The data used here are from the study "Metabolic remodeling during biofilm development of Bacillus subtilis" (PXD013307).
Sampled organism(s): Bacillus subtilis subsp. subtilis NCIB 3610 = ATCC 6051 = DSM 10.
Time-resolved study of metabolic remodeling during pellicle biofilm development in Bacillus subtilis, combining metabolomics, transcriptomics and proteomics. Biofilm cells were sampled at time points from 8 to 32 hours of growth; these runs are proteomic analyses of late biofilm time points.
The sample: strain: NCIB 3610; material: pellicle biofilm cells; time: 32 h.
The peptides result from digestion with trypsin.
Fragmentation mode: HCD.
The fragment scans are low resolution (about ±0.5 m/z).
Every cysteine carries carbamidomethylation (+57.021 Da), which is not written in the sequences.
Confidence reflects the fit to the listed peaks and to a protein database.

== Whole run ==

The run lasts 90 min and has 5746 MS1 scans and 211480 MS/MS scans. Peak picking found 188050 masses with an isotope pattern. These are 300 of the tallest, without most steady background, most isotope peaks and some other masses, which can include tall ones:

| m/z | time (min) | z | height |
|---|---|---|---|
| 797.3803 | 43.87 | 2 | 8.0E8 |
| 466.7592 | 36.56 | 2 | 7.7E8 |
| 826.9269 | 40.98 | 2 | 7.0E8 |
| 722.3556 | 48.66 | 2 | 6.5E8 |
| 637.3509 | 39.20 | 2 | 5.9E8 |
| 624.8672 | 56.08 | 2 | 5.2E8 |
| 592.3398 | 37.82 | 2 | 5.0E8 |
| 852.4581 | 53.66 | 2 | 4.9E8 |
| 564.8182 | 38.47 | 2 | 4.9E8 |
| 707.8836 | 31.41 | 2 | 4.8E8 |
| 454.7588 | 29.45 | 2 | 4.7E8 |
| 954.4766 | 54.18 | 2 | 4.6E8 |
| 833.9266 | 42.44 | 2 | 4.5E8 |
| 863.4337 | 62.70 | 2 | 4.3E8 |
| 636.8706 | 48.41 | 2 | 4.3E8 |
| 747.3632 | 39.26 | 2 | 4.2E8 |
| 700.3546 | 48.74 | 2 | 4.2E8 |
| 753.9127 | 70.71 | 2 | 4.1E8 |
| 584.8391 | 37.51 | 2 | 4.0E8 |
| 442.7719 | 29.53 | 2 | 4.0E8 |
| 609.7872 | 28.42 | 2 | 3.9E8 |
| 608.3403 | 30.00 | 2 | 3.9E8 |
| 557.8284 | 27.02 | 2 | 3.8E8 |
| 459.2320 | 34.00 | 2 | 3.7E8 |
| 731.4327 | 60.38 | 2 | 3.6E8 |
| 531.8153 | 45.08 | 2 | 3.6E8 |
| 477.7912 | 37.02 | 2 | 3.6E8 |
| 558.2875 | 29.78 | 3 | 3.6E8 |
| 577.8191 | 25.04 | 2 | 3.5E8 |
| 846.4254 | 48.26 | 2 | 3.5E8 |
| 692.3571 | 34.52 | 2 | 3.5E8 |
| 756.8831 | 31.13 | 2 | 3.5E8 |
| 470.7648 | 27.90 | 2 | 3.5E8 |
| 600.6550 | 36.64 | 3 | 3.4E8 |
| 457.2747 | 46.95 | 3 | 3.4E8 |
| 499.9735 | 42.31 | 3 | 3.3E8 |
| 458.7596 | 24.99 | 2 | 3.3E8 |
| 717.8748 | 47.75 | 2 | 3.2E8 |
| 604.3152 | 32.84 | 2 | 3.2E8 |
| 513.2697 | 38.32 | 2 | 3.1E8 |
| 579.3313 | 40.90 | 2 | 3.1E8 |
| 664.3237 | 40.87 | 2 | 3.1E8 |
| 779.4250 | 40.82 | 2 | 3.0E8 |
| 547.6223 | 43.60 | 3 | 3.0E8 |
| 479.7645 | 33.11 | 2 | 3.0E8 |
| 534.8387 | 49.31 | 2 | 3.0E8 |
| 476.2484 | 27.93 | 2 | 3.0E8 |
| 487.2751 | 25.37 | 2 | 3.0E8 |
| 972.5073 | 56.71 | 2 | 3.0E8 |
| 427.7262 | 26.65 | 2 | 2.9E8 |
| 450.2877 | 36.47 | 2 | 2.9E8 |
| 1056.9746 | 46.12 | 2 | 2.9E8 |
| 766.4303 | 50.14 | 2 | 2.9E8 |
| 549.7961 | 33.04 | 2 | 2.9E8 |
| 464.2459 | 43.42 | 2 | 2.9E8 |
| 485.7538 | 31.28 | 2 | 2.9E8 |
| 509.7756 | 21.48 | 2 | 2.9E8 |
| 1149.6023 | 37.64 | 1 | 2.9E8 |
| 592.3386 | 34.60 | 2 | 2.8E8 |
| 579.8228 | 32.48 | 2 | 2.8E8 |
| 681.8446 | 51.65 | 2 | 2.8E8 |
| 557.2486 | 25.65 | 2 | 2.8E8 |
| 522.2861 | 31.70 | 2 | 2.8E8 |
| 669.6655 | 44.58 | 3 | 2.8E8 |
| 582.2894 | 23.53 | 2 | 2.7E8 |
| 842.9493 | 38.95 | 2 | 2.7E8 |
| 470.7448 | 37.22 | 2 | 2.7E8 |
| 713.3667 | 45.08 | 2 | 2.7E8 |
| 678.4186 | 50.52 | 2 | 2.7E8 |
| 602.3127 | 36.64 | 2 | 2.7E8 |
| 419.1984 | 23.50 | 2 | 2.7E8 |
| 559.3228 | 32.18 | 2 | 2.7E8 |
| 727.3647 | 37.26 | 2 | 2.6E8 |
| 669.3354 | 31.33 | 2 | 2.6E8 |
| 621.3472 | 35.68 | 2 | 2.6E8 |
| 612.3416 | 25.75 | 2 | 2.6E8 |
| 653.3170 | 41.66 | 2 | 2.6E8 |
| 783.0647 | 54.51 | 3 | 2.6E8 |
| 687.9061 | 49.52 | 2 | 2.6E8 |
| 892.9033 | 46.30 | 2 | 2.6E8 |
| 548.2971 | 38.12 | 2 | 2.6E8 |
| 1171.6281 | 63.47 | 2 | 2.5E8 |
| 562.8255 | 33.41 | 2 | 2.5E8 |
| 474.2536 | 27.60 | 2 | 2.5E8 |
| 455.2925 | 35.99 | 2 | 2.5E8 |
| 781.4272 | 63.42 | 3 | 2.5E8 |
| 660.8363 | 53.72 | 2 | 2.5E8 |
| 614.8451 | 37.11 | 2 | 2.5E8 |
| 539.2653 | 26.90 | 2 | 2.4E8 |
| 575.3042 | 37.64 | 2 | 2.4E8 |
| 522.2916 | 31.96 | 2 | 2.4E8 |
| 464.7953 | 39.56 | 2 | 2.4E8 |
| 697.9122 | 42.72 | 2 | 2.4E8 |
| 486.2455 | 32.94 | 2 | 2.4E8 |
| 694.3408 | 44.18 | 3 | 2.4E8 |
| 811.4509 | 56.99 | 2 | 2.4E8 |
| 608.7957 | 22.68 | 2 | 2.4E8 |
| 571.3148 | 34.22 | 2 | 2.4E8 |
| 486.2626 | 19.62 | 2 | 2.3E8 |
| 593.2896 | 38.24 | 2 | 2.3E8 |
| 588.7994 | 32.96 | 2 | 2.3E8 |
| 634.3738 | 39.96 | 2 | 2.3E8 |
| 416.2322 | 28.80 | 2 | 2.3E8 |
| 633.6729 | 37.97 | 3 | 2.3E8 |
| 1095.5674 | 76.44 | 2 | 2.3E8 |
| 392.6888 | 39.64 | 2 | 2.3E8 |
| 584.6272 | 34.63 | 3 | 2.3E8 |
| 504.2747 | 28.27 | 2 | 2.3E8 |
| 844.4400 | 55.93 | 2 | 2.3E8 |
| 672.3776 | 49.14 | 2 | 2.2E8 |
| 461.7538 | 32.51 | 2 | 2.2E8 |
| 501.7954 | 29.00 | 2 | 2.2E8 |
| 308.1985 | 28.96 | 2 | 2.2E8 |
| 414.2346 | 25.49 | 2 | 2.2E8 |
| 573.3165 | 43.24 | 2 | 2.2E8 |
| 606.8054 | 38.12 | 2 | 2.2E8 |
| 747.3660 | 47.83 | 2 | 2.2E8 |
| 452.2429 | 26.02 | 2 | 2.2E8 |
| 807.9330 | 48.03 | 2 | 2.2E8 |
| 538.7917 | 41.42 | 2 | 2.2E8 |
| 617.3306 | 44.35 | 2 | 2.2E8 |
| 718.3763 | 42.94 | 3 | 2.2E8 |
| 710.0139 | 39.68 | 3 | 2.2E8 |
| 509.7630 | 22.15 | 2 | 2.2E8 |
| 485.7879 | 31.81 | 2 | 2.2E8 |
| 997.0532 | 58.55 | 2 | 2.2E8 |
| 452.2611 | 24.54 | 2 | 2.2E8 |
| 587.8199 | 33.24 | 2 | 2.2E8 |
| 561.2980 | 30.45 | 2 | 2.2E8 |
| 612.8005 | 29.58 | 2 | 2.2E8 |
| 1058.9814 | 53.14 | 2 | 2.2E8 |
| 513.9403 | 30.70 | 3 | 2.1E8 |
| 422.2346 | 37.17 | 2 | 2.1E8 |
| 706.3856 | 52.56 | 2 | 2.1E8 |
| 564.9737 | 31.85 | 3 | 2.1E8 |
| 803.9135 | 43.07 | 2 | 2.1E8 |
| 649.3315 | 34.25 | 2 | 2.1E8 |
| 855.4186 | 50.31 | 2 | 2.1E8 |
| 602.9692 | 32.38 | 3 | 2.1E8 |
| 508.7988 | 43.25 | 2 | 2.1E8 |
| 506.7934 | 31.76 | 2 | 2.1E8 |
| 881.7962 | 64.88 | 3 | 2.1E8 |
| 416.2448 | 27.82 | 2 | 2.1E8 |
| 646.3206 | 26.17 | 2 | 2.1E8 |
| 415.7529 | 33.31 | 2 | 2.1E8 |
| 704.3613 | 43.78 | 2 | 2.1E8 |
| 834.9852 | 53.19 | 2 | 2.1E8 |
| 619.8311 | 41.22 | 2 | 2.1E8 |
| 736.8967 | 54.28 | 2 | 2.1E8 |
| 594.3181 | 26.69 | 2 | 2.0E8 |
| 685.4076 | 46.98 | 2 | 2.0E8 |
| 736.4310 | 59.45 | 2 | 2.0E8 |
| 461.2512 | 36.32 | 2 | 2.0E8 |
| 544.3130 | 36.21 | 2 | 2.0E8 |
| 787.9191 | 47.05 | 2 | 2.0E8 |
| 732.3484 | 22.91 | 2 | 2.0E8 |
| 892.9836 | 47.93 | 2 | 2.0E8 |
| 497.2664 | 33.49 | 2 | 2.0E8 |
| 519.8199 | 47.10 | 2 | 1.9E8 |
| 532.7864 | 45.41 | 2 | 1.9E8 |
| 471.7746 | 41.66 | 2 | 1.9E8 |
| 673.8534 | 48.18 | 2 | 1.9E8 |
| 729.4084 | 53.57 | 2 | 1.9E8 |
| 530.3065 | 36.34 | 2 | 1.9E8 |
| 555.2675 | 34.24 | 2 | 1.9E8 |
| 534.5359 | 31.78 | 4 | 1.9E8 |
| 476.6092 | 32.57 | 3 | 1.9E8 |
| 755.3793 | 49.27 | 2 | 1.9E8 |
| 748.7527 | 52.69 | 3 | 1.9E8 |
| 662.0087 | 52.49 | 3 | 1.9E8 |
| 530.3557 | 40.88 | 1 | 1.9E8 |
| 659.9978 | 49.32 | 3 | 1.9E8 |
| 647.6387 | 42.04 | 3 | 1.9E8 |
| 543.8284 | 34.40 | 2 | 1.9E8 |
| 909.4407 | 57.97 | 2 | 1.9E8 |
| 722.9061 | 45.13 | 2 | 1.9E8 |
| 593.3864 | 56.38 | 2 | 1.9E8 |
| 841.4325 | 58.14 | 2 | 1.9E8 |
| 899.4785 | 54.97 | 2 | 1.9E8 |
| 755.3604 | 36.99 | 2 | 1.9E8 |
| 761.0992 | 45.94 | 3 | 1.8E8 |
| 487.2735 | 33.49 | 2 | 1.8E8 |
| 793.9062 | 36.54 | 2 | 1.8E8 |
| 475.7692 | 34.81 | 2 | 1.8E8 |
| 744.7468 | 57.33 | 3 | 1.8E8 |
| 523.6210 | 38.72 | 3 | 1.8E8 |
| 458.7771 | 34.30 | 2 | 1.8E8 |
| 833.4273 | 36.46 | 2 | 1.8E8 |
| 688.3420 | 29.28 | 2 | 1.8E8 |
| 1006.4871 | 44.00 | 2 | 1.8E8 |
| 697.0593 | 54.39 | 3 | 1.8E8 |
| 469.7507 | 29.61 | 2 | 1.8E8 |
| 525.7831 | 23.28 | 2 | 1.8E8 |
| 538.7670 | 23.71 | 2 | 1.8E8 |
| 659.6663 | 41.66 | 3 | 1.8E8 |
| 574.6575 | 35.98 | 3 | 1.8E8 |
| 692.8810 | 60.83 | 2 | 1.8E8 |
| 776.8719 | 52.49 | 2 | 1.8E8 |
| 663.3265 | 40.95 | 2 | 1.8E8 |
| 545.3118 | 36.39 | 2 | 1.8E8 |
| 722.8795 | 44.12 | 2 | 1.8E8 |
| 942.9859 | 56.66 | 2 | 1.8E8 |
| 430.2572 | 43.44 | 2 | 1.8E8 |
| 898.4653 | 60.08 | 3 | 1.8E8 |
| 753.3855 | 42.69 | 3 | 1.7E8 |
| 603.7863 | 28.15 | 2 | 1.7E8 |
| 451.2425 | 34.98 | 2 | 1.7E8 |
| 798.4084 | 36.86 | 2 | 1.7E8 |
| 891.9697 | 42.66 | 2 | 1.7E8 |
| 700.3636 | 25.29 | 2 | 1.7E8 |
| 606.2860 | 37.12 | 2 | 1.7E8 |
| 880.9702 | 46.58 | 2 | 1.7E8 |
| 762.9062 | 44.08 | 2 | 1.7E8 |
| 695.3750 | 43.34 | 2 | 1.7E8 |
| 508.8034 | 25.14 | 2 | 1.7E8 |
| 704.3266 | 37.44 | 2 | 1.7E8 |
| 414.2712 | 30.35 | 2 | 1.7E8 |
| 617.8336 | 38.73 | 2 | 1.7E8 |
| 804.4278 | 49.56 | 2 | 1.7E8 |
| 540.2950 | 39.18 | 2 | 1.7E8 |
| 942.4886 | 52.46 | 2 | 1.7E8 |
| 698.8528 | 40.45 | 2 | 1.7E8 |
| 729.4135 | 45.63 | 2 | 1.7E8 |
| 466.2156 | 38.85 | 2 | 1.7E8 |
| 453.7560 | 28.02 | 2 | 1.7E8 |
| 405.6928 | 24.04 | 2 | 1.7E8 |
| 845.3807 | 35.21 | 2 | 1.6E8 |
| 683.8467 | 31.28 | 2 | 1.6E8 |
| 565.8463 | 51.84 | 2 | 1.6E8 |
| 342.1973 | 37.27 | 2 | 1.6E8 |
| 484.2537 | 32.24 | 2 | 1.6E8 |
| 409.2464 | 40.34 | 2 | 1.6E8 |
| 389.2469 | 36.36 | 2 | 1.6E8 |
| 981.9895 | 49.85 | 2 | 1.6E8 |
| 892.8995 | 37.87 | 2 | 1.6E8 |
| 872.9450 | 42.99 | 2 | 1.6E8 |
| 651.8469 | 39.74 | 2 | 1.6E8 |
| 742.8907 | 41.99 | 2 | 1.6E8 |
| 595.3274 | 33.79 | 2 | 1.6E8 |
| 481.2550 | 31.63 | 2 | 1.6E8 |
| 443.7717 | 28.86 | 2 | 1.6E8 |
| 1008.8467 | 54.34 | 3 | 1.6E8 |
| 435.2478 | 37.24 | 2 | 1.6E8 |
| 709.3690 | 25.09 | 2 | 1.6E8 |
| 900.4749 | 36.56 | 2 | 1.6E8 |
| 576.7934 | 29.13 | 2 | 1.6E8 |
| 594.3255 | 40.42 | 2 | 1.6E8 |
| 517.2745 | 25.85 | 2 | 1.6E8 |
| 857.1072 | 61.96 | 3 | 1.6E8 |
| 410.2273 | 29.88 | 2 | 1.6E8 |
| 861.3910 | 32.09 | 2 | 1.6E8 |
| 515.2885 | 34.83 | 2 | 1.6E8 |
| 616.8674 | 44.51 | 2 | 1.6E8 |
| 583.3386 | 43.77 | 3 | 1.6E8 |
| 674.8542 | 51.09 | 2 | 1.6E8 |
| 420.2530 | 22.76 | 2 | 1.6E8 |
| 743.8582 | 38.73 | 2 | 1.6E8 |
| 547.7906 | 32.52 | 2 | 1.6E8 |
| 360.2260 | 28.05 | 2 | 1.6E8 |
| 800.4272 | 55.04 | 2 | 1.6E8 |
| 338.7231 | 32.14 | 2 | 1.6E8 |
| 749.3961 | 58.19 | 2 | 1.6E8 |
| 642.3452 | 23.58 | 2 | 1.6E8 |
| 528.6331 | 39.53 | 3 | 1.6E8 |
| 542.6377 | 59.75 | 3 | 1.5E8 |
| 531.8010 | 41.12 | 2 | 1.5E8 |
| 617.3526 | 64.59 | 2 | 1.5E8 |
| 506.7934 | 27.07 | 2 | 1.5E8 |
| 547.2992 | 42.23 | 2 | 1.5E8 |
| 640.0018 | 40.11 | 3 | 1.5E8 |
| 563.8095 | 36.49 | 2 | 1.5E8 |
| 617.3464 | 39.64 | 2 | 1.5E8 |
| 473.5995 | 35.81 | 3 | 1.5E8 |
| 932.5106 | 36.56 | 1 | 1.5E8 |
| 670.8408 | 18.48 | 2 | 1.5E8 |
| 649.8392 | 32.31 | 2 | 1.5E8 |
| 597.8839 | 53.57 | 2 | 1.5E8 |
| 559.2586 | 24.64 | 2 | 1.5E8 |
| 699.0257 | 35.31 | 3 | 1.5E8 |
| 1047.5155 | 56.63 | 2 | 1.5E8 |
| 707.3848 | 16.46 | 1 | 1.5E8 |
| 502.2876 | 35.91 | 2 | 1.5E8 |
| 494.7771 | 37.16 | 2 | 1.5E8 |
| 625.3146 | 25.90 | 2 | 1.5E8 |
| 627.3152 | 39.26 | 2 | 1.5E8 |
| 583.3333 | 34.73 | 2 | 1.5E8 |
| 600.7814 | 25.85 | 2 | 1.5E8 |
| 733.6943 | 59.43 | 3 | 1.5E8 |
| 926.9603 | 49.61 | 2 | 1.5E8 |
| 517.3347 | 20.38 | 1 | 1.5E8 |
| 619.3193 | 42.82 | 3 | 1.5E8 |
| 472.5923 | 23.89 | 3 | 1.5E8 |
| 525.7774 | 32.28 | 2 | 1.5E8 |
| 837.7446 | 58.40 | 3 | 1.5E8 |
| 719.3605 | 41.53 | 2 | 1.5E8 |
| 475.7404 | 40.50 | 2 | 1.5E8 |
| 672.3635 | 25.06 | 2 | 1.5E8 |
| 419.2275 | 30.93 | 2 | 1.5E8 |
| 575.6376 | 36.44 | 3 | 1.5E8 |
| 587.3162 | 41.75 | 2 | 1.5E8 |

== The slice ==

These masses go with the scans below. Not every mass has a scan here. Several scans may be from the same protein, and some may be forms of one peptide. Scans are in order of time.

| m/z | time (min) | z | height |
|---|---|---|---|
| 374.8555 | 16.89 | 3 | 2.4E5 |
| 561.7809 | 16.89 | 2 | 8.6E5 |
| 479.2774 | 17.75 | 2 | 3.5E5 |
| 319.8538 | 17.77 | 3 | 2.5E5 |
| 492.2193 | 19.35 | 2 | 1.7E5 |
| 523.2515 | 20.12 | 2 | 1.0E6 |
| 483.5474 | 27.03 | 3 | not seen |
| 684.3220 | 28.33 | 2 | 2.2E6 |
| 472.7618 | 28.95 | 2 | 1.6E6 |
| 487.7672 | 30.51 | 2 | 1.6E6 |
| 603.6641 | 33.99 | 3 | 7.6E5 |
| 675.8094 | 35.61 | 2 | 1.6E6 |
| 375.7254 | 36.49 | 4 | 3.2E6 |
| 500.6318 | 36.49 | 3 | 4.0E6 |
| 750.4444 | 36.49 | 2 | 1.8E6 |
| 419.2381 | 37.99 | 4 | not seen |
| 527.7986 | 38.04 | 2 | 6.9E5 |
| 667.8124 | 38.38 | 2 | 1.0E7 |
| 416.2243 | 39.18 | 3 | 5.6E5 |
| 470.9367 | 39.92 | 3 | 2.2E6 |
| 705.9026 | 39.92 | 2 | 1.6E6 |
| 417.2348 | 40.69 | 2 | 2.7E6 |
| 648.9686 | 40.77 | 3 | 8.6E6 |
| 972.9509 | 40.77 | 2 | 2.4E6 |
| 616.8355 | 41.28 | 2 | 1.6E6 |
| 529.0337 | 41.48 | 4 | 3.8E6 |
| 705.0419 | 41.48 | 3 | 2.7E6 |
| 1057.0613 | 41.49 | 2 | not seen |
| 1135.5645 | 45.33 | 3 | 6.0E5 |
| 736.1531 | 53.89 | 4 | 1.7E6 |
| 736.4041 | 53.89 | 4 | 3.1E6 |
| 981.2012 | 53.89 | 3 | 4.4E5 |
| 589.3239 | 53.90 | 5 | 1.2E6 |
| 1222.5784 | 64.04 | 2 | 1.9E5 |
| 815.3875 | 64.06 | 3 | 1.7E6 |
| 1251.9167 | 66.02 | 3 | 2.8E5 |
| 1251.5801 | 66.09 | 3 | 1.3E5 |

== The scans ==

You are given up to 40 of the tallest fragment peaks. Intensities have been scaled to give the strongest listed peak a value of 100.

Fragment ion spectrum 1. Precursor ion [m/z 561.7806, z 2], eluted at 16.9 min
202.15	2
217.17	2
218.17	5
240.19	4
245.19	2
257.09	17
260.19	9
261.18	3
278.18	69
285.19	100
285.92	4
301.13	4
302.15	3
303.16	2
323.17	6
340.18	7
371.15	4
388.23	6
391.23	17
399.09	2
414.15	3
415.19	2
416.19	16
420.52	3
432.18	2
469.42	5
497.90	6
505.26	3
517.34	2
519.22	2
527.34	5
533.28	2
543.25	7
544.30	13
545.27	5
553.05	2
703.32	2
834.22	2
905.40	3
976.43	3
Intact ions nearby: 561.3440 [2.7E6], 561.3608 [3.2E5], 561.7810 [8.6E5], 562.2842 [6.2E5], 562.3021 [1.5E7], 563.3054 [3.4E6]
Peak labels:
m/z 218.17: y2
m/z 260.19: b6^2
m/z 469.42: y9^2
m/z 497.90: y10^2
m/z 519.22: b6
m/z 703.32: y7
m/z 905.40: b10
Proposed sequence: GAGPHVDEAAAK - 0.90

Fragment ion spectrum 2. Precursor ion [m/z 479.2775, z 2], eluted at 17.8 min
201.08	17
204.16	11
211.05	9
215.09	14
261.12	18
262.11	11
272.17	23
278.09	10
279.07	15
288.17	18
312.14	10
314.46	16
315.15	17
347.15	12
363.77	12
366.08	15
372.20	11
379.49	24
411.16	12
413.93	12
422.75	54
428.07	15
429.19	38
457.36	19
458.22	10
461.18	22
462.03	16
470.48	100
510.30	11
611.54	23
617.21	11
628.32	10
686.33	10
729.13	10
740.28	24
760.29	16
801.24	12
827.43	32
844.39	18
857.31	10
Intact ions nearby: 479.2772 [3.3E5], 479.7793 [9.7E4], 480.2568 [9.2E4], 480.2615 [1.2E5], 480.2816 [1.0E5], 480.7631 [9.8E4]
Peak labels:
m/z 201.08: b2
m/z 272.17: y2
m/z 312.14: b3-H2O
m/z 411.16: y3-NH3
m/z 422.75: y7^2
m/z 428.07: y3
m/z 470.48: precursor-H2O^2
m/z 510.30: y4-NH3
m/z 628.32: y5
m/z 686.33: b6
m/z 827.43: y7-NH3
m/z 844.39: y7
Proposed sequence: LSETVRPR - 0.99

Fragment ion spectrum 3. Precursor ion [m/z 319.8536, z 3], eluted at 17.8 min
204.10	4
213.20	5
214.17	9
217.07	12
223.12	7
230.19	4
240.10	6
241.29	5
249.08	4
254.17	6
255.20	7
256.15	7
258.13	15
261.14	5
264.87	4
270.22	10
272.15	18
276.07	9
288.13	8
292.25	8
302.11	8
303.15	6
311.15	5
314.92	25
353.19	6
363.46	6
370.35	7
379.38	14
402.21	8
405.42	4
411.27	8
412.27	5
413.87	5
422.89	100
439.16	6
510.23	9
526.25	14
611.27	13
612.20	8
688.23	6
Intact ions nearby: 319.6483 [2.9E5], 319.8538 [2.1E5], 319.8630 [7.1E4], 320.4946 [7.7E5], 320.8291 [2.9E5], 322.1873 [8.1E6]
Peak labels:
m/z 254.17: y2-H2O
m/z 272.15: y2
m/z 302.11: a3
m/z 314.92: y5^2
m/z 379.38: y6^2
m/z 411.27: y3-NH3
m/z 422.89: y7^2
m/z 510.23: y4-NH3
m/z 611.27: y5-NH3
Proposed sequence: LSETVRPR - 0.98

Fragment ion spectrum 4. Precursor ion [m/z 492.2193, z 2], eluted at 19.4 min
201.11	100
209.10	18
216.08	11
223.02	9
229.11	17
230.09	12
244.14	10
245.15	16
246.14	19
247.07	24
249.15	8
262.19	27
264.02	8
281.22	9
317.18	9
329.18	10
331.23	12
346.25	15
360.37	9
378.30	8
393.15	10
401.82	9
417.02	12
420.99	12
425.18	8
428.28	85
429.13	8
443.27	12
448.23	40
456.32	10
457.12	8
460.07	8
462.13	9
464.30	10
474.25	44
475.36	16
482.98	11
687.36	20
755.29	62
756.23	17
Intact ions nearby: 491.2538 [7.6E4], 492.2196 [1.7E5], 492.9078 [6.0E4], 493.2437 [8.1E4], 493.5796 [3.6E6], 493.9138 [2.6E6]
Peak labels:
m/z 201.11: a2
m/z 229.11: b2
m/z 244.14: y2-H2O
m/z 245.15: y2-NH3
m/z 262.19: y2
m/z 378.30: y6^2
m/z 425.18: y3
m/z 755.29: y6
m/z 756.23: y6 isotope
Proposed sequence: DISDQYDK - 0.30; another sequence or form - 0.70

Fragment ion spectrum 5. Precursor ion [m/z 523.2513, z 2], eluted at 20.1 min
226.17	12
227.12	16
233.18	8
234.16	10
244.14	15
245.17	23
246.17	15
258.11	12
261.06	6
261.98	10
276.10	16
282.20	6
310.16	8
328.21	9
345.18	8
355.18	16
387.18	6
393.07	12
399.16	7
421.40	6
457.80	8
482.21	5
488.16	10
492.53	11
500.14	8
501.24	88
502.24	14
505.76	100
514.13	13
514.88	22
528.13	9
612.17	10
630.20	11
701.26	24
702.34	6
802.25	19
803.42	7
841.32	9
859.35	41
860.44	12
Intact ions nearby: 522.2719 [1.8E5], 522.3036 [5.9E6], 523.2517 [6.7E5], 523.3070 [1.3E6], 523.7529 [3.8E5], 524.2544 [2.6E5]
Peak labels:
m/z 244.14: b2
m/z 258.11: y2-H2O
m/z 276.10: y2
m/z 345.18: b3
m/z 387.18: y3-NH3
m/z 399.16: b4-NH3
m/z 501.24: y4
m/z 502.24: y4 isotope
m/z 514.13: precursor-H2O^2
m/z 630.20: y5
m/z 701.26: y6
m/z 702.34: y6 isotope
m/z 802.25: y7
m/z 803.42: y7 isotope
m/z 841.32: y8-H2O
m/z 859.35: y8
m/z 860.44: y8 isotope
Proposed sequence: WGTAEPQEK - 0.99

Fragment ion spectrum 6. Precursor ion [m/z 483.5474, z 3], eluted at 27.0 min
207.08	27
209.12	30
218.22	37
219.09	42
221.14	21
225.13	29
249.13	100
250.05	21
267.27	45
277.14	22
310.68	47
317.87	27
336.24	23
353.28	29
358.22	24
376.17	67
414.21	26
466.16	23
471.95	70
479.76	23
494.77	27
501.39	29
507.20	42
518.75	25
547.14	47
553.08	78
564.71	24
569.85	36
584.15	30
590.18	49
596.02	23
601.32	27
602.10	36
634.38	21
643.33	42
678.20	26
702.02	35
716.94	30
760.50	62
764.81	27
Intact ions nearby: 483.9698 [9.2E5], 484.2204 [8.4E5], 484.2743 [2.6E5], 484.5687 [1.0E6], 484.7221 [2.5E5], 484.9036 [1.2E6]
Peak labels:
m/z 219.09: a2
m/z 376.17: b3-H2O
m/z 466.16: b8^2
m/z 471.95: y8^2
m/z 507.20: b4
m/z 602.10: y10^2
Proposed sequence: DMFIHDDGAHYK - 0.90

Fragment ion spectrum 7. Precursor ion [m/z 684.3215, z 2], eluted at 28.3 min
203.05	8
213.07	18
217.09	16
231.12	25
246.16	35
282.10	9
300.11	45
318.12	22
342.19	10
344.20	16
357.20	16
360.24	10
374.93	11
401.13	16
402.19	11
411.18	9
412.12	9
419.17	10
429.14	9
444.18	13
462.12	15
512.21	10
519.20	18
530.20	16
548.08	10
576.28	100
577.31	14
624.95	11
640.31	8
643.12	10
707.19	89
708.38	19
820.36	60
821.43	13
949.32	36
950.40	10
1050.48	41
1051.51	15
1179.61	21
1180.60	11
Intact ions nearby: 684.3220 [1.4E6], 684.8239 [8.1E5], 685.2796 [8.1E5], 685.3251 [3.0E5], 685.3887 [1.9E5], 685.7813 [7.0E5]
Peak labels:
m/z 246.16: y2
m/z 300.11: b3-H2O
m/z 318.12: b3
m/z 357.20: y3-H2O
m/z 401.13: b4-H2O
m/z 411.18: y8^2
m/z 419.17: b4
m/z 444.18: y4-H2O
m/z 462.12: y4
m/z 519.20: y5
m/z 530.20: b5-H2O
m/z 548.08: b5
m/z 576.28: y6
m/z 577.31: y6 isotope
m/z 624.95: y12-H2O^2
m/z 707.19: y7
m/z 708.38: y7 isotope
m/z 820.36: y8
m/z 821.43: y8 isotope
m/z 949.32: y9
m/z 950.40: y9 isotope
m/z 1050.48: y10
m/z 1051.51: y10 isotope
m/z 1179.61: y11
m/z 1180.60: y11 isotope
Proposed sequence: TSETELMGGSEVK - 0.99

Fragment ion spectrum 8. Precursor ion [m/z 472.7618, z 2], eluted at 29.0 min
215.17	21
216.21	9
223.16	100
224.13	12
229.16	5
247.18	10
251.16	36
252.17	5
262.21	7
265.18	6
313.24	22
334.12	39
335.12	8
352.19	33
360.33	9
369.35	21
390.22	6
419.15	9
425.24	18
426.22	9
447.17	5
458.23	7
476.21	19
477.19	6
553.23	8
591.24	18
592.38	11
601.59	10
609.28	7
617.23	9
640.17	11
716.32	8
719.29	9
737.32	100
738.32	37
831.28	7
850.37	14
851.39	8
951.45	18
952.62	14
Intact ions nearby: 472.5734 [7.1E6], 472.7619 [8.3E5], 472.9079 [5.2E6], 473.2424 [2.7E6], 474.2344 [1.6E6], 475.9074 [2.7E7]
Peak labels:
m/z 229.16: b2
m/z 390.22: y3
m/z 425.24: b4-NH3
m/z 617.23: y5
m/z 716.32: y6
m/z 831.28: y7
Proposed sequence: LDVNLSQR - 0.85; another sequence or form - 0.15

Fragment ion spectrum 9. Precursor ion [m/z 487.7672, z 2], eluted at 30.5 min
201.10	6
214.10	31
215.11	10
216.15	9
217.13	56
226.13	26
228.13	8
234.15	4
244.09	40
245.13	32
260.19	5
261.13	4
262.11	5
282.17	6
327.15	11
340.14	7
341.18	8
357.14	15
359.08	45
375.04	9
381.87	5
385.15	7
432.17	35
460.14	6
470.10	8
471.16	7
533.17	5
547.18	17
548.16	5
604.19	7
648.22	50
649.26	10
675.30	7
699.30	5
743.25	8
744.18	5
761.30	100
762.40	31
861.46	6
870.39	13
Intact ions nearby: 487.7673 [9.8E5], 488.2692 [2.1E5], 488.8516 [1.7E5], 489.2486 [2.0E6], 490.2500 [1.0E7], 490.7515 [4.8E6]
Peak labels:
m/z 214.10: b2
m/z 244.09: y2-H2O
m/z 262.11: y2
m/z 327.15: b3
m/z 357.14: y3-H2O
m/z 375.04: y3
m/z 432.17: y4
m/z 547.18: y5
m/z 548.16: y5 isotope
m/z 648.22: y6
m/z 649.26: y6 isotope
m/z 743.25: y7-H2O
m/z 744.18: y7-H2O isotope
m/z 761.30: y7
m/z 762.40: y7 isotope
Proposed sequence: NVLTDGISR - 0.95

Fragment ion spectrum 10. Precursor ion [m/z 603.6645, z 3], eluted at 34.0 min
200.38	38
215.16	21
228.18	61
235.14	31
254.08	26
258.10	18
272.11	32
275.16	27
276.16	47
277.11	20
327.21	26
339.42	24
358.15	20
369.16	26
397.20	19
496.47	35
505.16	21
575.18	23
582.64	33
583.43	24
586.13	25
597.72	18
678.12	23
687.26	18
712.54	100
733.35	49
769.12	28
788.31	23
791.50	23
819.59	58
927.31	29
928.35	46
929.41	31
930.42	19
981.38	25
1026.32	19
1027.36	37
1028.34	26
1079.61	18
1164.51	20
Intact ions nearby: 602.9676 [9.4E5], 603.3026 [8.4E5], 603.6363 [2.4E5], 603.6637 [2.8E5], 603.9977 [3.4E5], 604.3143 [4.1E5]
Peak labels:
m/z 200.38: a2
m/z 228.18: b2
m/z 258.10: y2-NH3
m/z 275.16: y2
m/z 327.21: b3
m/z 597.72: precursor-H2O^3
m/z 678.12: y12^2
m/z 687.26: y6
m/z 788.31: y7
m/z 791.50: y14^2
m/z 1079.61: y9
Proposed sequence: NLVQSTSYQTGELIKK - 0.99

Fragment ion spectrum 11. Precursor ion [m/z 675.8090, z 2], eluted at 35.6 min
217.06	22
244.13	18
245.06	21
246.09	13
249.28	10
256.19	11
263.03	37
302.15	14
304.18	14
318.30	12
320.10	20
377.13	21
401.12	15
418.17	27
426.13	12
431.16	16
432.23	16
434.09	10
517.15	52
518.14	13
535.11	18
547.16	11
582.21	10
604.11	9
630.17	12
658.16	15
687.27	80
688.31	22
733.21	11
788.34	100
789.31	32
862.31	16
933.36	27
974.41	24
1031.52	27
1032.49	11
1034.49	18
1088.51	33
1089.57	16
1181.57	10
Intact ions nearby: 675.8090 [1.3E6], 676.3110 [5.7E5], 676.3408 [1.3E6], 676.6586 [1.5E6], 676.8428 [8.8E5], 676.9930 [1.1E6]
Peak labels:
m/z 245.06: b2-H2O
m/z 263.03: b2
m/z 302.15: b3-H2O
m/z 304.18: y2
m/z 320.10: b3
m/z 377.13: b4
m/z 401.12: y3-NH3
m/z 418.17: y3
m/z 517.15: y4
m/z 518.14: y4 isotope
m/z 535.11: a5
m/z 687.27: y6
m/z 688.31: y6 isotope
m/z 788.34: y7
m/z 789.31: y7 isotope
m/z 933.36: b9
m/z 974.41: y8
m/z 1031.52: y9
m/z 1032.49: y9 isotope
m/z 1088.51: y10
m/z 1089.57: y10 isotope
Proposed sequence: M[+15.9949]DGGWTGIVNER - 0.99

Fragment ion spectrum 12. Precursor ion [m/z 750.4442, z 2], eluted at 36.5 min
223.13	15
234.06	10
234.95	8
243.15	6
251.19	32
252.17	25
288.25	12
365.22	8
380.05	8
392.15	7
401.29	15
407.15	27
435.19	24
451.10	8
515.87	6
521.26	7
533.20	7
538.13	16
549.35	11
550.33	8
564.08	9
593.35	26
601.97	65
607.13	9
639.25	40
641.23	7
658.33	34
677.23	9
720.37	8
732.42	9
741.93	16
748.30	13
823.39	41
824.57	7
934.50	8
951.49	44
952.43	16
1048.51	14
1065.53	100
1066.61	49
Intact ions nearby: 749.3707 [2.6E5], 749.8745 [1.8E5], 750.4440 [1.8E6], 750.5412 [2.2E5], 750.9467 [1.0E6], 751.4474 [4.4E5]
Peak labels:
m/z 288.25: y2
m/z 401.29: y3
m/z 407.15: a4
m/z 435.19: b4
m/z 533.20: y9^2
m/z 538.13: y4
m/z 549.35: b5
m/z 601.97: y10^2
m/z 639.25: y5
m/z 658.33: y11^2
m/z 677.23: b6
m/z 720.37: a7
m/z 748.30: b7
m/z 823.39: y7
m/z 824.57: y7 isotope
m/z 934.50: y8-NH3 or a9
m/z 951.49: y8
m/z 952.43: y8 isotope
m/z 1048.51: y9-NH3
m/z 1065.53: y9
m/z 1066.61: y9 isotope
Proposed sequence: ALLHNQAITHLLR - 0.99

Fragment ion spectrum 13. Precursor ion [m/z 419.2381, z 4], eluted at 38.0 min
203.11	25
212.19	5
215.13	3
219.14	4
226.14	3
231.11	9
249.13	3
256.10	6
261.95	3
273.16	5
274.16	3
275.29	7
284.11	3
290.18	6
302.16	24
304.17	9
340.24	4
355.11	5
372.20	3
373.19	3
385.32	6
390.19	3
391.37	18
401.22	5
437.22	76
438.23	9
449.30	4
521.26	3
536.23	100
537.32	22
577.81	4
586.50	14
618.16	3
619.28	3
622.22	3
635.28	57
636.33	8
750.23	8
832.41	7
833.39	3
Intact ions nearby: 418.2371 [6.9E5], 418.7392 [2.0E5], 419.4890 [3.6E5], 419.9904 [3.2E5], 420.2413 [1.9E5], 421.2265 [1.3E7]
Peak labels:
m/z 249.13: a2
m/z 275.29: y2
m/z 391.37: y10^3
m/z 521.26: y4
m/z 586.50: y10^2
m/z 622.22: y5
m/z 832.41: y7
m/z 833.39: y7 isotope
Proposed sequence: EFLLPNKPLTMDKK - 0.90

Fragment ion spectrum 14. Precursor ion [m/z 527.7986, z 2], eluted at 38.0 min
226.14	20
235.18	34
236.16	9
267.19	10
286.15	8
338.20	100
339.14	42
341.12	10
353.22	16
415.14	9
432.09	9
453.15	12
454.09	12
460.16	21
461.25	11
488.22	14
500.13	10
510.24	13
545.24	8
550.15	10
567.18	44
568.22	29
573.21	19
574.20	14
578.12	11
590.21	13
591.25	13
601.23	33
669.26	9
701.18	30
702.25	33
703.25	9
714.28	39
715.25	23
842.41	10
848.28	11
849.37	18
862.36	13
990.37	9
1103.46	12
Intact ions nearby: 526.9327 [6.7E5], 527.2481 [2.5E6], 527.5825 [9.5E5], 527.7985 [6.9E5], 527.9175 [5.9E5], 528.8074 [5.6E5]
Peak labels:
m/z 341.12: b3 or y3-H2O
m/z 488.22: y4
m/z 550.15: b5-NH3
m/z 567.18: b5
m/z 601.23: y5
m/z 714.28: y6
m/z 715.25: y6 isotope
m/z 842.41: y7
m/z 862.36: b8-H2O
Proposed sequence: DPQIIEIAR - 0.98

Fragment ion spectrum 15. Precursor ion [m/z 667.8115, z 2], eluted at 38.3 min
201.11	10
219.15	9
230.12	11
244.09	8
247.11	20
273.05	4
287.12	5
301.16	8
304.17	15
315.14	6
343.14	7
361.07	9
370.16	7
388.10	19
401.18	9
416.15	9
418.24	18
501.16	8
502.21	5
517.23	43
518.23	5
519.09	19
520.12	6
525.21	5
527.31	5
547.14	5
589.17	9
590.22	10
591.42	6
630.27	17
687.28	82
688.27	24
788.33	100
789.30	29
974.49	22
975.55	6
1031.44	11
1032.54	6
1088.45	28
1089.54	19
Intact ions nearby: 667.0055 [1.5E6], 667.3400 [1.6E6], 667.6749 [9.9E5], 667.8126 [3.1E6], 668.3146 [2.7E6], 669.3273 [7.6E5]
Against scan 11, this peptide measures about 15.99 Da lighter. The peaks in common include that scan's y3, y4, y6, y7, y8 and y10. Moved by the same mass: that scan's b2 to 247.11, b4 to 361.07.
Peak labels:
m/z 219.15: a2
m/z 247.11: b2
m/z 304.17: y2 or b3
m/z 343.14: b4-H2O
m/z 361.07: b4
m/z 401.18: y3-NH3
m/z 418.24: y3
m/z 517.23: y4
m/z 518.23: y4 isotope
m/z 519.09: a5
m/z 547.14: b5
m/z 630.27: y5
m/z 687.28: y6
m/z 688.27: y6 isotope
m/z 788.33: y7
m/z 789.30: y7 isotope
m/z 974.49: y8
m/z 975.55: y8 isotope
m/z 1031.44: y9 or b10
m/z 1088.45: y10
m/z 1089.54: y10 isotope
Proposed sequence: MDGGWTGIVNER - 0.99

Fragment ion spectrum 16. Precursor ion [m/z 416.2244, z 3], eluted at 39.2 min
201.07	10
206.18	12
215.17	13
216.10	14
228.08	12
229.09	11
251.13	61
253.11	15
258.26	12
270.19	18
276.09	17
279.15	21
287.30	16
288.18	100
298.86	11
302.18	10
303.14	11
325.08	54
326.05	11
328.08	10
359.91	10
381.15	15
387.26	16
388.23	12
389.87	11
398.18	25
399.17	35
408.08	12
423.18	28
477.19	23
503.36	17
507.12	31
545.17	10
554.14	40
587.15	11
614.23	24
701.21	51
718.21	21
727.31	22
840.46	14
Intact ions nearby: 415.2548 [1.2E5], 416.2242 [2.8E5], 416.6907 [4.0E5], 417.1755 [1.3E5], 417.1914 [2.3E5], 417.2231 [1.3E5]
Peak labels:
m/z 288.18: b3-H2O
m/z 477.19: y4
m/z 545.17: y9^2
m/z 614.23: y5
m/z 727.31: y6
m/z 840.46: y7
Proposed sequence: TGFTLIHSGWK - 0.85; another sequence or form - 0.15

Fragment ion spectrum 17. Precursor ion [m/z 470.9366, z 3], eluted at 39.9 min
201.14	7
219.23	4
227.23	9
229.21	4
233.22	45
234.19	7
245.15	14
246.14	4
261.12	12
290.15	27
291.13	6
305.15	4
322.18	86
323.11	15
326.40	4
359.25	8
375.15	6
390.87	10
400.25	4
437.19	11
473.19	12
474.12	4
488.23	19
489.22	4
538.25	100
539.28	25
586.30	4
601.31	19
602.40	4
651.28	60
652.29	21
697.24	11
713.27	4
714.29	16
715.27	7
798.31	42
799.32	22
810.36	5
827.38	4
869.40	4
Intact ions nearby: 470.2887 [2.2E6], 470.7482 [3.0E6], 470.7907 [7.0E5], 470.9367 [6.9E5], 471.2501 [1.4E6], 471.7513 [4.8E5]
Compared with scan 14, the neutral mass is about 356.21 Da heavier. Shared peaks include scan 14's y4, y5 and y6.
Peak labels:
m/z 201.14: a2
m/z 359.25: y3
m/z 488.23: y4
m/z 489.22: y4 isotope
m/z 601.31: y5
m/z 602.40: y5 isotope
m/z 697.24: b6
m/z 714.29: y6
m/z 715.27: y6 isotope
m/z 810.36: b7
Proposed sequence: DLKDPQIIEIAR - 0.90

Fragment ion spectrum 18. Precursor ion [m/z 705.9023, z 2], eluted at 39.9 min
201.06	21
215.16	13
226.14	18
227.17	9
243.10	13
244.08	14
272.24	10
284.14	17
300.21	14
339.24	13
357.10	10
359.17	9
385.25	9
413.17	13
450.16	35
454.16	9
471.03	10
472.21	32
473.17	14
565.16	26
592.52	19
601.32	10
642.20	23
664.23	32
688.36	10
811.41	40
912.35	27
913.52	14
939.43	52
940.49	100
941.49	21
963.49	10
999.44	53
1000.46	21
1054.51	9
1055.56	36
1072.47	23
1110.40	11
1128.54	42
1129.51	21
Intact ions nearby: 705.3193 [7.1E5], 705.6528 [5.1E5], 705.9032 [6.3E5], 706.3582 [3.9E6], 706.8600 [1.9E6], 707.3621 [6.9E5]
Peak labels:
m/z 201.06: a2
m/z 339.24: b3-H2O
m/z 357.10: b3
m/z 359.17: y3
m/z 454.16: b4-H2O
m/z 472.21: b4
m/z 473.17: b4 isotope
m/z 601.32: y5
m/z 939.43: y8
m/z 1054.51: y9
Proposed sequence: DLKDPQIIEIAR - 0.90

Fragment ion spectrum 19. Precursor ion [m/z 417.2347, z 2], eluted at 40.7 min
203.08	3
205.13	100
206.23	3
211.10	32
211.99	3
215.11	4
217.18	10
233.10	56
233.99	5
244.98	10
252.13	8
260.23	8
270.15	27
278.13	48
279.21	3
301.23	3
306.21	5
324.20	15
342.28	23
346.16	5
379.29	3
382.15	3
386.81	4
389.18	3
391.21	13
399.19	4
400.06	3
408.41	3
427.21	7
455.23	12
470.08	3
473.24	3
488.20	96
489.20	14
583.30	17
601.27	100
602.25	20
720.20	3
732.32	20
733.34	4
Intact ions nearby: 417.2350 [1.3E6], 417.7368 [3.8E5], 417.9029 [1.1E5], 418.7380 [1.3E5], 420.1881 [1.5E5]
Peak labels:
m/z 205.13: a2
m/z 215.11: b2-H2O
m/z 233.10: b2
m/z 278.13: y2
m/z 301.23: y5^2
m/z 346.16: b3
m/z 391.21: y3
m/z 488.20: y4
m/z 489.20: y4 isotope
m/z 583.30: y5-H2O
m/z 601.27: y5
m/z 602.25: y5 isotope
m/z 732.32: y6
m/z 733.34: y6 isotope
Proposed sequence: TMLPLMK - 0.99

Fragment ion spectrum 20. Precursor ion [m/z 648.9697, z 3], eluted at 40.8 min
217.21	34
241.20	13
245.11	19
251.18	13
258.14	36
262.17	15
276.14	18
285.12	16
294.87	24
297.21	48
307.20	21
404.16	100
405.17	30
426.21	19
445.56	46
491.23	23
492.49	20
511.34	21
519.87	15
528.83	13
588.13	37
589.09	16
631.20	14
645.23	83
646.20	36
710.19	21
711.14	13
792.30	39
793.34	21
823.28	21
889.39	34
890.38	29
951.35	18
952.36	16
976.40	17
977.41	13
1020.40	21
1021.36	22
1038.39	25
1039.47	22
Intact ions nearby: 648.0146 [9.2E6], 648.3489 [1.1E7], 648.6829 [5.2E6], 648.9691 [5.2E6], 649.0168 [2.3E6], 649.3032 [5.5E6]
Peak labels:
m/z 294.87: y5^2
m/z 307.20: y2
m/z 404.16: y3
m/z 405.17: y3 isotope
m/z 426.21: b4-H2O
m/z 445.56: y8^2
m/z 491.23: y4
m/z 519.87: b9-H2O^2
m/z 528.83: b9^2
m/z 588.13: y5
m/z 589.09: y5 isotope
m/z 645.23: y6
m/z 646.20: y6 isotope
m/z 710.19: b6-H2O
m/z 792.30: y7
m/z 793.34: y7 isotope
m/z 823.28: b7-H2O
m/z 889.39: y8
m/z 976.40: y9
m/z 977.41: y9 isotope
m/z 1038.39: b9-H2O
Proposed sequence: EGQEFHLQSPFGPSPCK - 0.99

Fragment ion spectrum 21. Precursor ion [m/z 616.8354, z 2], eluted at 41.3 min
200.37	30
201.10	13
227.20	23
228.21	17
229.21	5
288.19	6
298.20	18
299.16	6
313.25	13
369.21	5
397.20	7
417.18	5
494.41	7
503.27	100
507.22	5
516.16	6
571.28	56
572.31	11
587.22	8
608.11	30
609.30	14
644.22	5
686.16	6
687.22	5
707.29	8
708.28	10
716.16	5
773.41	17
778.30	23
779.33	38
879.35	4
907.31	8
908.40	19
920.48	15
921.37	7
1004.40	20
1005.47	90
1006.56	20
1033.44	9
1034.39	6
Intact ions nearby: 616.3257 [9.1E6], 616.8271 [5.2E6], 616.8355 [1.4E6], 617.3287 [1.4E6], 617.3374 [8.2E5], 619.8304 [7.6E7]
Peak labels:
m/z 200.37: b2
m/z 313.25: b3
m/z 369.21: y3-H2O
m/z 571.28: y5
m/z 572.31: y5 isotope
m/z 608.11: precursor-H2O^2
m/z 644.22: b6-H2O
m/z 773.41: y7
m/z 920.48: y8
m/z 921.37: y8 isotope
m/z 1033.44: y9
m/z 1034.39: y9 isotope
Proposed sequence: QALFSDPSIVR - 0.99

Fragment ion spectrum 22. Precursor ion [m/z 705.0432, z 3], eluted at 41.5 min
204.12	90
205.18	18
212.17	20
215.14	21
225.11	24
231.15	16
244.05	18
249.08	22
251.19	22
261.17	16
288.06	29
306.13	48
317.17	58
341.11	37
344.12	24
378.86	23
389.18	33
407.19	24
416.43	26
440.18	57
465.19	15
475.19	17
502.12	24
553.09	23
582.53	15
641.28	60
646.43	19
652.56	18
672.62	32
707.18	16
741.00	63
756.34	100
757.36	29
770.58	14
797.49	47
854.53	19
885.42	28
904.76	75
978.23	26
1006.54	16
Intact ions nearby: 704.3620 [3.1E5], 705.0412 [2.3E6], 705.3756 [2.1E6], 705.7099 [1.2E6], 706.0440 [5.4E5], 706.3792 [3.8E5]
Peak labels:
m/z 204.12: y2
m/z 288.06: b3-H2O
m/z 306.13: b3
m/z 317.17: y3
m/z 378.86: y7^2
m/z 389.18: b4-H2O
m/z 407.19: b4
m/z 652.56: y17^3
m/z 672.62: y12^2
m/z 741.00: y13^2
m/z 756.34: y7
m/z 757.36: y7 isotope
m/z 797.49: y14^2
m/z 885.42: y8
m/z 904.76: y16^2
m/z 978.23: y17^2
m/z 1006.54: y18^2
Proposed sequence: TGFTLIHSGWKEPNEVIGK - 0.99

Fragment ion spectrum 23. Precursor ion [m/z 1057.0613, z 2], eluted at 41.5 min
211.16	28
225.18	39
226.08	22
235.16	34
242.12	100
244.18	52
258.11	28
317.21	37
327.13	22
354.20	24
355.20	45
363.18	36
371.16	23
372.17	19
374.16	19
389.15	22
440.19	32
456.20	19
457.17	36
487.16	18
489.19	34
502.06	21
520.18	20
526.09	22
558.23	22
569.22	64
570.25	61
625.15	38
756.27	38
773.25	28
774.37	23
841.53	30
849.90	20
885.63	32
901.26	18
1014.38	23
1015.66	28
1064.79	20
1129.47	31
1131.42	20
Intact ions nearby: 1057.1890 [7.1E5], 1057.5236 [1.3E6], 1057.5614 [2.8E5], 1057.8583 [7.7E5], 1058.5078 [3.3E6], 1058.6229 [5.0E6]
The same neutral mass as scan 22, at another charge and at about the same time. The peaks in common include scan 22's y3, y7 and y8.
Peak labels:
m/z 317.21: y3
m/z 389.15: b4-H2O
m/z 520.18: b5
m/z 756.27: y7
m/z 885.63: y8
Proposed sequence: TGFTLIHSGWKEPNEVIGK - 0.90

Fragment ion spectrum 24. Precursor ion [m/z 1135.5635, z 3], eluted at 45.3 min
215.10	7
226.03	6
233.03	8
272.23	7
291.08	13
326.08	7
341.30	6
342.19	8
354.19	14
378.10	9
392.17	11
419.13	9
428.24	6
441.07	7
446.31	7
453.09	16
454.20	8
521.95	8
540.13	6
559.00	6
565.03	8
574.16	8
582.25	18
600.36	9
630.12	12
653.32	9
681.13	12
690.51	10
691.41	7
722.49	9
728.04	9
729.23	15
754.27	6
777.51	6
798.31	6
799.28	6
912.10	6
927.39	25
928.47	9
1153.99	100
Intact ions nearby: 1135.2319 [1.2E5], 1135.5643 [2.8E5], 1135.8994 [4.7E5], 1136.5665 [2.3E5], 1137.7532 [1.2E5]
Peak labels:
m/z 215.10: b2-H2O
m/z 233.03: b2
m/z 291.08: y3
m/z 378.10: b3-H2O
m/z 419.13: y4
m/z 540.13: b5
m/z 582.25: y5
m/z 653.32: y6
m/z 690.51: y13^2
m/z 927.39: y17^2
m/z 1153.99: y22^2
Proposed sequence: MTYSGSLTASVPQGAVFQAKPPGCTITAYQSGK picked at isotope +1 - 0.85; another sequence or form - 0.15

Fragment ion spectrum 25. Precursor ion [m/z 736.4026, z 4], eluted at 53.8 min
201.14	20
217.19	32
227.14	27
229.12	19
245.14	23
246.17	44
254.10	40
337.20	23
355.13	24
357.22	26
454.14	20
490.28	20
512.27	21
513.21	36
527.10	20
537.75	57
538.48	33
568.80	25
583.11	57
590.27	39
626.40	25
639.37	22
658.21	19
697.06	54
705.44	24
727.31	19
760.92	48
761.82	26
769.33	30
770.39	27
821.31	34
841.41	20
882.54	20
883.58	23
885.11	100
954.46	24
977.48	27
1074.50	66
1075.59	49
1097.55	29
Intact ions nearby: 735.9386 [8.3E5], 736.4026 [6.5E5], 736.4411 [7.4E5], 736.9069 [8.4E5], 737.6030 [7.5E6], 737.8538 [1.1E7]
Peak labels:
m/z 357.22: b3
m/z 513.21: b5
m/z 537.75: y9^2
m/z 583.11: b11^2
m/z 639.37: b12^2
m/z 658.21: y5
m/z 697.06: b13^2
m/z 760.92: b14^2
m/z 821.31: y6
m/z 977.48: y8
m/z 1074.50: y9
m/z 1075.59: y9 isotope
Proposed sequence: KLDGVKPEAILIDQFAEPGVYFNHLK picked at isotope +1 - 0.90

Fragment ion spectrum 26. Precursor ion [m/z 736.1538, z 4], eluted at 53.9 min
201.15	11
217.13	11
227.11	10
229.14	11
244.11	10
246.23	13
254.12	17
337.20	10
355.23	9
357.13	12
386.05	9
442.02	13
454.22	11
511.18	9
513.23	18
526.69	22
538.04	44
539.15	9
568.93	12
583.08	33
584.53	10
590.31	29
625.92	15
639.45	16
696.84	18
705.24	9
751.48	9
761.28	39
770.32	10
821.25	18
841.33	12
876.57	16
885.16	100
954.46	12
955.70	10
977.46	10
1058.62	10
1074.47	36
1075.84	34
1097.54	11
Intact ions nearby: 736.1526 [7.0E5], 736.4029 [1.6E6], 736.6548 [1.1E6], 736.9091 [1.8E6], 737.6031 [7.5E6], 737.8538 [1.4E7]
Peak labels:
m/z 357.13: b3
m/z 511.18: y4
m/z 513.23: b5
m/z 538.04: y9^2
m/z 583.08: b11^2
m/z 639.45: b12^2
m/z 696.84: b13^2
m/z 761.28: b14^2
m/z 821.25: y6
m/z 977.46: y8
m/z 1074.47: y9
Proposed sequence: KLDGVKPEAILIDQFAEPGVYFNHLK - 0.90

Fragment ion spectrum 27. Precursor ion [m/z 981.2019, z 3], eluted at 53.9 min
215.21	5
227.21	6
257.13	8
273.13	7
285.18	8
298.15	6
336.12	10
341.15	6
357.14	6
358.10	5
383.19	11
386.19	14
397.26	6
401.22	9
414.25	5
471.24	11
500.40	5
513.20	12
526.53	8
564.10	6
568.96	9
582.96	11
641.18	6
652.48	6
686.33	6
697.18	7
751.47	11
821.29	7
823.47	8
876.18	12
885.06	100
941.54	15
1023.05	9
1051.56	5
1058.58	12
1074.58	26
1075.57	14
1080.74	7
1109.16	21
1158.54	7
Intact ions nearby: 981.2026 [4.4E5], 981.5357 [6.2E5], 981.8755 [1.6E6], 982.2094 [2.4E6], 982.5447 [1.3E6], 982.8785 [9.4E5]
Same neutral mass as scan 26, at another charge and at about the same time. Recurring here: that scan's b3, b5, b11^2, b13^2, y6 and y9.
Peak labels:
m/z 257.13: b5^2
m/z 357.14: b3
m/z 386.19: a4
m/z 397.26: y3
m/z 414.25: b4
m/z 513.20: b5
m/z 526.53: b10^2
m/z 582.96: b11^2
m/z 697.18: b13^2
m/z 821.29: y6
m/z 1051.56: b10
m/z 1074.58: y9
m/z 1075.57: y9 isotope
Proposed sequence: KLDGVKPEAILIDQFAEPGVYFNHLK - 0.90

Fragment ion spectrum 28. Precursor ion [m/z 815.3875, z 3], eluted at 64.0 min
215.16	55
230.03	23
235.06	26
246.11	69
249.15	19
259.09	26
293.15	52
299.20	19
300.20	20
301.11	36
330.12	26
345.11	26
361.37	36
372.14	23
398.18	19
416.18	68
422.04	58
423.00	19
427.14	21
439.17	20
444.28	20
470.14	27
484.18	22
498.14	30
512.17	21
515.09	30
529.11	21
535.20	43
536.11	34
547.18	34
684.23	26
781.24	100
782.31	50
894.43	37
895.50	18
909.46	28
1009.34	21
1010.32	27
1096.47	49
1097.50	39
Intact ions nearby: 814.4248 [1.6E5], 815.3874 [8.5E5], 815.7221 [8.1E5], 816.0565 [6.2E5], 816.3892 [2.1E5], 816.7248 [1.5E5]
Peak labels:
m/z 215.16: b2
m/z 246.11: y2
m/z 330.12: b3
m/z 361.37: y3
m/z 427.14: b4-NH3
m/z 444.28: b4
m/z 498.14: b5-NH3
m/z 515.09: b5
m/z 529.11: y4-H2O
m/z 547.18: y4
m/z 684.23: y5
m/z 781.24: y6
m/z 782.31: y6 isotope
m/z 894.43: y7
m/z 895.50: y7 isotope
m/z 1009.34: y8
m/z 1096.47: y9
m/z 1097.50: y9 isotope
Proposed sequence: VDDNALYEEIWSDLPHWDVK - 0.99

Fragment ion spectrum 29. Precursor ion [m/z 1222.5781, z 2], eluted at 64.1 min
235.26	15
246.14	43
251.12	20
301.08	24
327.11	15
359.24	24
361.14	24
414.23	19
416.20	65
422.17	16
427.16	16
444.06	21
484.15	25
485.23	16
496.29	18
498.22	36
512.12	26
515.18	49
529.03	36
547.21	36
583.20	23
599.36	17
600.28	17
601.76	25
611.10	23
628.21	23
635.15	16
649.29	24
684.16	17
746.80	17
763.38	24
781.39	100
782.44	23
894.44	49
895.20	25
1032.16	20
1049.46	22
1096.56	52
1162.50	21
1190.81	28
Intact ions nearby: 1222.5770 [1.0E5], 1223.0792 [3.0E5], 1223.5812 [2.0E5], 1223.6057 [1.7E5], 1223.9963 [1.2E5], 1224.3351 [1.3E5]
Same neutral mass as scan 28, in a different charge state and at about the same time. The peaks in common include scan 28's b4, b5, y2, y3, y4, y6, y7 and y9.
Peak labels:
m/z 246.14: y2
m/z 361.14: y3
m/z 416.20: a4
m/z 427.16: b4-NH3
m/z 444.06: b4
m/z 498.22: b5-NH3
m/z 515.18: b5
m/z 547.21: y4
m/z 611.10: b6-NH3
m/z 628.21: b6
m/z 781.39: y6
m/z 782.44: y6 isotope
m/z 894.44: y7
m/z 1049.46: b9
m/z 1096.56: y9
m/z 1162.50: b10
Proposed sequence: VDDNALYEEIWSDLPHWDVK - 0.99

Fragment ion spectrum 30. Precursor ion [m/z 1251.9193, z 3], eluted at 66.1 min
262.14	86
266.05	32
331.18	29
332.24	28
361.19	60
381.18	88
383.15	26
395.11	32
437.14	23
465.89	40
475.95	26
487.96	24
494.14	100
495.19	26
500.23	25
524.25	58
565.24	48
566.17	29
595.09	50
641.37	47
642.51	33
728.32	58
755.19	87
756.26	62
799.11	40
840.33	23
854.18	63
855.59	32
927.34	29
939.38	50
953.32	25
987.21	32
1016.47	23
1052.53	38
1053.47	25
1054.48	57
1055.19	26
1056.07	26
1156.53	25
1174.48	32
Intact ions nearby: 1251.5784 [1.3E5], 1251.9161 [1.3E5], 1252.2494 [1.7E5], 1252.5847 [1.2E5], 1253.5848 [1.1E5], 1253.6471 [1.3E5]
Peak labels:
m/z 262.14: y2
m/z 361.19: y3
m/z 500.23: b5
m/z 524.25: y4
m/z 595.09: y5
m/z 728.32: b7
m/z 755.19: y6
m/z 854.18: y7
m/z 953.32: y8
m/z 987.21: b10
m/z 1052.53: b22^2
m/z 1054.48: y9
Proposed sequence: YAPPADIAGMSVIGSDEVGTGDYFGPMTVVCAYVDK picked at isotope +1 - 0.90

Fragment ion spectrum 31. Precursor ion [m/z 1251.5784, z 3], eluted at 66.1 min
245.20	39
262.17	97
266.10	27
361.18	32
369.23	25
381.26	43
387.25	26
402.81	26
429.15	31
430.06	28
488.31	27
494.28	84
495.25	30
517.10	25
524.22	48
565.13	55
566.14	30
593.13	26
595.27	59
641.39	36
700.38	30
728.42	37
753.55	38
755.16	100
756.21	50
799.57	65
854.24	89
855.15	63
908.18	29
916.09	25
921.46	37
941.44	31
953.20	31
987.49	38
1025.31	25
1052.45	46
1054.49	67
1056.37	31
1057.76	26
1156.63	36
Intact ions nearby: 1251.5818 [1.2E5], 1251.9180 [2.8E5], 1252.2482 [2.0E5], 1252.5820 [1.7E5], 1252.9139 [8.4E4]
Peak labels:
m/z 262.17: y2
m/z 361.18: y3
m/z 429.15: b4
m/z 524.22: y4
m/z 593.13: y10^2
m/z 595.27: y5
m/z 728.42: b7
m/z 755.16: y6
m/z 756.21: y6 isotope
m/z 854.24: y7
m/z 855.15: y7 isotope
m/z 916.09: b19^2
m/z 953.20: y8
m/z 987.49: b10
m/z 1052.45: b22^2
m/z 1054.49: y9
Proposed sequence: YAPPADIAGMSVIGSDEVGTGDYFGPMTVVCAYVDK - 0.90

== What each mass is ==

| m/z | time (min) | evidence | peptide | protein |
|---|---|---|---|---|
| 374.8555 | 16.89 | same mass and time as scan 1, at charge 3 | GAGPHVDEAAAK | rnhC |
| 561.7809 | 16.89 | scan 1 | GAGPHVDEAAAK | rnhC |
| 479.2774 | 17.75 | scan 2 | LSETVRPR | yycH |
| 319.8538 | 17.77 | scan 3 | LSETVRPR | yycH |
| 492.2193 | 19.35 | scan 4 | DISDQYDK (only a guess) | yycH, if the peptide is right |
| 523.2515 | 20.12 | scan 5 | WGTAEPQEK | rnhC |
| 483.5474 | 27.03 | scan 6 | DMFIHDDGAHYK | yycH |
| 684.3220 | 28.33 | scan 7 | TSETELMGGSEVK | yycH |
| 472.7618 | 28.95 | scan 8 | LDVNLSQR | yycH |
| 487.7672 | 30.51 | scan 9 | NVLTDGISR | yycH |
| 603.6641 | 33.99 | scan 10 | NLVQSTSYQTGELIKK | yycH |
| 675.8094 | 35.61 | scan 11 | M[+15.9949]DGGWTGIVNER | yndB |
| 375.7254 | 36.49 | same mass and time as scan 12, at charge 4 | ALLHNQAITHLLR | rnhC |
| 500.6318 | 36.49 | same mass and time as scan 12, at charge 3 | ALLHNQAITHLLR | rnhC |
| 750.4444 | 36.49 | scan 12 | ALLHNQAITHLLR | rnhC |
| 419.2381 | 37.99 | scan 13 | EFLLPNKPLTMDKK | yycH |
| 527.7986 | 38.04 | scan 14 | DPQIIEIAR | rnhC |
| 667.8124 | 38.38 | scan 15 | MDGGWTGIVNER | yndB |
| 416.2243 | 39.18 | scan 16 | TGFTLIHSGWK | yndB |
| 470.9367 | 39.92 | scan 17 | DLKDPQIIEIAR | rnhC |
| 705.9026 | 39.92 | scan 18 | DLKDPQIIEIAR | rnhC |
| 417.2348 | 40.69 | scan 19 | TMLPLMK | rnhC |
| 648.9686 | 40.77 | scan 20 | EGQEFHLQSPFGPSPCK | yndB |
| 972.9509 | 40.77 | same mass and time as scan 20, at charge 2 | EGQEFHLQSPFGPSPCK | yndB |
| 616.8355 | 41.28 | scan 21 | QALFSDPSIVR | yycH |
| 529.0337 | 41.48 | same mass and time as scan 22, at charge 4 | TGFTLIHSGWKEPNEVIGK | yndB |
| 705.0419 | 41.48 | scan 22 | TGFTLIHSGWKEPNEVIGK | yndB |
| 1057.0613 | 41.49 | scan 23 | TGFTLIHSGWKEPNEVIGK | yndB |
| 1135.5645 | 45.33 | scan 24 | MTYSGSLTASVPQGAVFQAKPPGCTITAYQSGK picked at isotope +1 | rnhC |
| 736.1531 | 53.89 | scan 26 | KLDGVKPEAILIDQFAEPGVYFNHLK | rnhC |
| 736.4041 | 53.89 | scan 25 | KLDGVKPEAILIDQFAEPGVYFNHLK picked at isotope +1 | rnhC |
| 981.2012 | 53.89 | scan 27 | KLDGVKPEAILIDQFAEPGVYFNHLK | rnhC |
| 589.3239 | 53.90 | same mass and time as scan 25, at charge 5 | KLDGVKPEAILIDQFAEPGVYFNHLK picked at isotope +1 | rnhC |
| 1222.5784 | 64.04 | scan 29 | VDDNALYEEIWSDLPHWDVK | yycH |
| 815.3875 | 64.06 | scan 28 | VDDNALYEEIWSDLPHWDVK | yycH |
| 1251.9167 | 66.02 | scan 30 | YAPPADIAGMSVIGSDEVGTGDYFGPMTVVCAYVDK picked at isotope +1 | rnhC |
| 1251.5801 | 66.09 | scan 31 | YAPPADIAGMSVIGSDEVGTGDYFGPMTVVCAYVDK | rnhC |

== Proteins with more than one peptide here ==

- Scans 1, 5, 12, 14, 17, 18, 19, 24, 25, 26, 27, 30 and 31: 9 peptides of Ribonuclease HIII (rnhC, P94541). These scans cover residues 18-50, 65-73, 85-127, 136-147, 180-218 and 269-280 of its 313 residues.
- Scans 2, 3, 6, 7, 8, 9, 10, 13, 21, 28 and 29: 9 peptides of Two-component system WalR/WalK regulatory protein YycH (yycH, Q794W0). These scans cover residues 56-95, 215-228, 242-252, 261-277, 285-300 and 377-389 of its 455 residues. Scan 4 may belong here too.
- Scans 11, 15, 16, 20, 22 and 23: 4 peptides of Uncharacterized protein YndB (yndB, O31806). These scans cover residues 48-64, 96-114 and 126-137 of its 144 residues.